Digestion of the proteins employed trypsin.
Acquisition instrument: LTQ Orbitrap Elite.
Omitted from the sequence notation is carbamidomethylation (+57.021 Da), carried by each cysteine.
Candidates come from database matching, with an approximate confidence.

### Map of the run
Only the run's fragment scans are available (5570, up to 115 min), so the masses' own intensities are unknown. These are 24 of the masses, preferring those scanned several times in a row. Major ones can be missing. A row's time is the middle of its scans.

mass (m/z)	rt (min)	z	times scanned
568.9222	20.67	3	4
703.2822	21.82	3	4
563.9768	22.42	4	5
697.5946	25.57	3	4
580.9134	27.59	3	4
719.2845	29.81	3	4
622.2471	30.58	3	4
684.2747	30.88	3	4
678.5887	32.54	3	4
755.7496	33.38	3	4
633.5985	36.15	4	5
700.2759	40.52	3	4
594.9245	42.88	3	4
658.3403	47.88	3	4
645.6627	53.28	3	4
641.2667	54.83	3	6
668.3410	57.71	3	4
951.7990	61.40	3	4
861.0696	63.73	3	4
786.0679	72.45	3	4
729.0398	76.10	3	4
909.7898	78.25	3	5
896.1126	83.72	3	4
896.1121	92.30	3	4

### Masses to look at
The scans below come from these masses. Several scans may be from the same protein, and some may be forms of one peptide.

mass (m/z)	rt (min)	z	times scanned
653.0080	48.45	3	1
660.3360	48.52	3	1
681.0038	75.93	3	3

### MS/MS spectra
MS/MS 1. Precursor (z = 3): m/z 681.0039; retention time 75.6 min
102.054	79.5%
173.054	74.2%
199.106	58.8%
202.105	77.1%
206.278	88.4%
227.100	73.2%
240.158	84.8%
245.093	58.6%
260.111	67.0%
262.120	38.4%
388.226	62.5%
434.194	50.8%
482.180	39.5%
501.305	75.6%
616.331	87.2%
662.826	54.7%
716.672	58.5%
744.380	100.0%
Fragment ions: none
Likeliest peptide: not identified

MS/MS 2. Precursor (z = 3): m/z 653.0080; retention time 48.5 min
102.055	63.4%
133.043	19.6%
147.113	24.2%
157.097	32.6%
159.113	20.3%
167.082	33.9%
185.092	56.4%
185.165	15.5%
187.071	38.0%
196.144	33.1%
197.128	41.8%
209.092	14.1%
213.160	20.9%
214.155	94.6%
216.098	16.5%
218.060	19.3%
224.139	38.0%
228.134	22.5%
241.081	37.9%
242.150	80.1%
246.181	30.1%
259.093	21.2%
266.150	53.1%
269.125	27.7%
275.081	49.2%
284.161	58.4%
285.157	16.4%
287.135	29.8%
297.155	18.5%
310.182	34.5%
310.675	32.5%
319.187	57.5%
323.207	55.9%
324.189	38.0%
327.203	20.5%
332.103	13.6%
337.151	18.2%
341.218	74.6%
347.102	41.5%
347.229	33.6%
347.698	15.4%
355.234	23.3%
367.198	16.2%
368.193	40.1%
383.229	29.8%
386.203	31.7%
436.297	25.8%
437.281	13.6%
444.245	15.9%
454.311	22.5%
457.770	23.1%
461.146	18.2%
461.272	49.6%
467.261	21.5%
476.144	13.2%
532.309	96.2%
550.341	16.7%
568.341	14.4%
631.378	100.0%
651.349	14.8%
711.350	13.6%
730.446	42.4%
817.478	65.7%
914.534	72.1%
Fragment ions: 102.055 [imm. E]; 133.043 [imm. C(cam)]; 147.113 [y1]; 157.097 [PS-CO internal]; 167.082 [PS-H2O internal]; 185.092 [PS internal]; 185.165 [IV-CO internal]; 187.071 [GE internal]; 213.160 [IV internal]; 214.155 [a2]; 216.098 [NT internal]; 218.060 [CG internal]; 224.139 [b2-H2O]; 228.134 [LN internal]; 241.081 [EE-H2O internal]; 242.150 [b2]; 246.181 [y2]; 259.093 [EE internal]; 266.150 [PSV-H2O internal]; 269.125 [ANT-H2O internal]; 275.081 [NC internal]; 284.161 [PSV internal]; 285.157 [VAN internal]; 287.135 [ANT internal]; 323.207 [b3-H2O]; 324.189 [b3-NH3]; 327.203 [VLN internal]; 332.103 [NCG internal]; 341.218 [b3]; 347.102 [CGE internal]; 347.229 [y3]; 383.229 [PSVV internal]; 386.203 [VANT internal]; 436.297 [b4-H2O]; 444.245 [y4-NH3]; 457.770 [y9^2+]; 461.146 [NCGE internal]; 461.272 [y4]; 476.144 [CGEE internal]; 532.309 [y5]; 550.341 [b5-H2O]; 568.341 [b5]; 631.378 [y6]; 711.350 [b6-NH3]; 730.446 [y7]; 817.478 [y8]; 914.534 [y9]
Likeliest peptide: QIVLNCGEEPSVVANTVK, 0.99

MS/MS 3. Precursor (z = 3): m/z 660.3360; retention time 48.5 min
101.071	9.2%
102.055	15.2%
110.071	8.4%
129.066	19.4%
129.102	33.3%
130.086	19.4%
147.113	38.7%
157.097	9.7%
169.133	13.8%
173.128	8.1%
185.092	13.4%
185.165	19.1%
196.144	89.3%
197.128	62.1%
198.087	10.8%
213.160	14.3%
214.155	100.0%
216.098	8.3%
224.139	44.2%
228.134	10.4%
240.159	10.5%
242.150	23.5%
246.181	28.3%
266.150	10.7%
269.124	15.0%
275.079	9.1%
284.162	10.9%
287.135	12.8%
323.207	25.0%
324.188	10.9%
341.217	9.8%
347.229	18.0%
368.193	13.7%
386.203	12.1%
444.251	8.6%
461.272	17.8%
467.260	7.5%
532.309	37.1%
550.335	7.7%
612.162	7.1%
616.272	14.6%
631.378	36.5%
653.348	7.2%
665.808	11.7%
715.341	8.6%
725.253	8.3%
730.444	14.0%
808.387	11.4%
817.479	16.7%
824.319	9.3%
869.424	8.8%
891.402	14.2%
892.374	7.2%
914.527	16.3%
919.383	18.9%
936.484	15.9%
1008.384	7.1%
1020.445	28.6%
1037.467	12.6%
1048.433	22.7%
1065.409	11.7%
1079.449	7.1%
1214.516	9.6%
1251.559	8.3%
Against scan 2, the neutral mass is about 21.98 Da heavier. The peaks in common include scan 2's y2, y3, y4, y5, y6, y7, y8 and y9.
Fragment ions: 101.071 [a1]; 102.055 [imm. E]; 129.102 [y1-H2O]; 130.086 [y1-NH3]; 147.113 [y1]; 157.097 [PS-CO internal]; 185.092 [PS internal]; 185.165 [IV-CO internal]; 198.087 [NT-H2O internal]; 213.160 [IV internal]; 214.155 [a2]; 216.098 [NT internal]; 224.139 [b2-H2O]; 228.134 [LN internal]; 242.150 [b2]; 246.181 [y2]; 266.150 [PSV-H2O internal]; 269.124 [ANT-H2O internal]; 275.079 [NC internal]; 284.162 [PSV internal]; 287.135 [ANT internal]; 323.207 [b3-H2O]; 324.188 [b3-NH3]; 341.217 [b3]; 347.229 [y3]; 386.203 [VANT internal]; 461.272 [y4]; 532.309 [y5]; 550.335 [b5-H2O]; 631.378 [y6]; 730.444 [y7]; 817.479 [y8]; 869.424 [y16^2+]; 914.527 [y9]; 1048.433 [b9-NH3]
Likeliest peptide: QIVLNCGEEPSVVANTVK and a sodium ion in place of a proton (+21.982 Da), position not fixed by the fragments, 0.90

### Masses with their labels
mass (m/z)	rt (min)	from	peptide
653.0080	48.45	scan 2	QIVLNCGEEPSVVANTVK
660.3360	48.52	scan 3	QIVLNCGEEPSVVANTVK + a sodium ion in place of a proton (+21.982 Da) (site open)
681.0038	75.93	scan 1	not assigned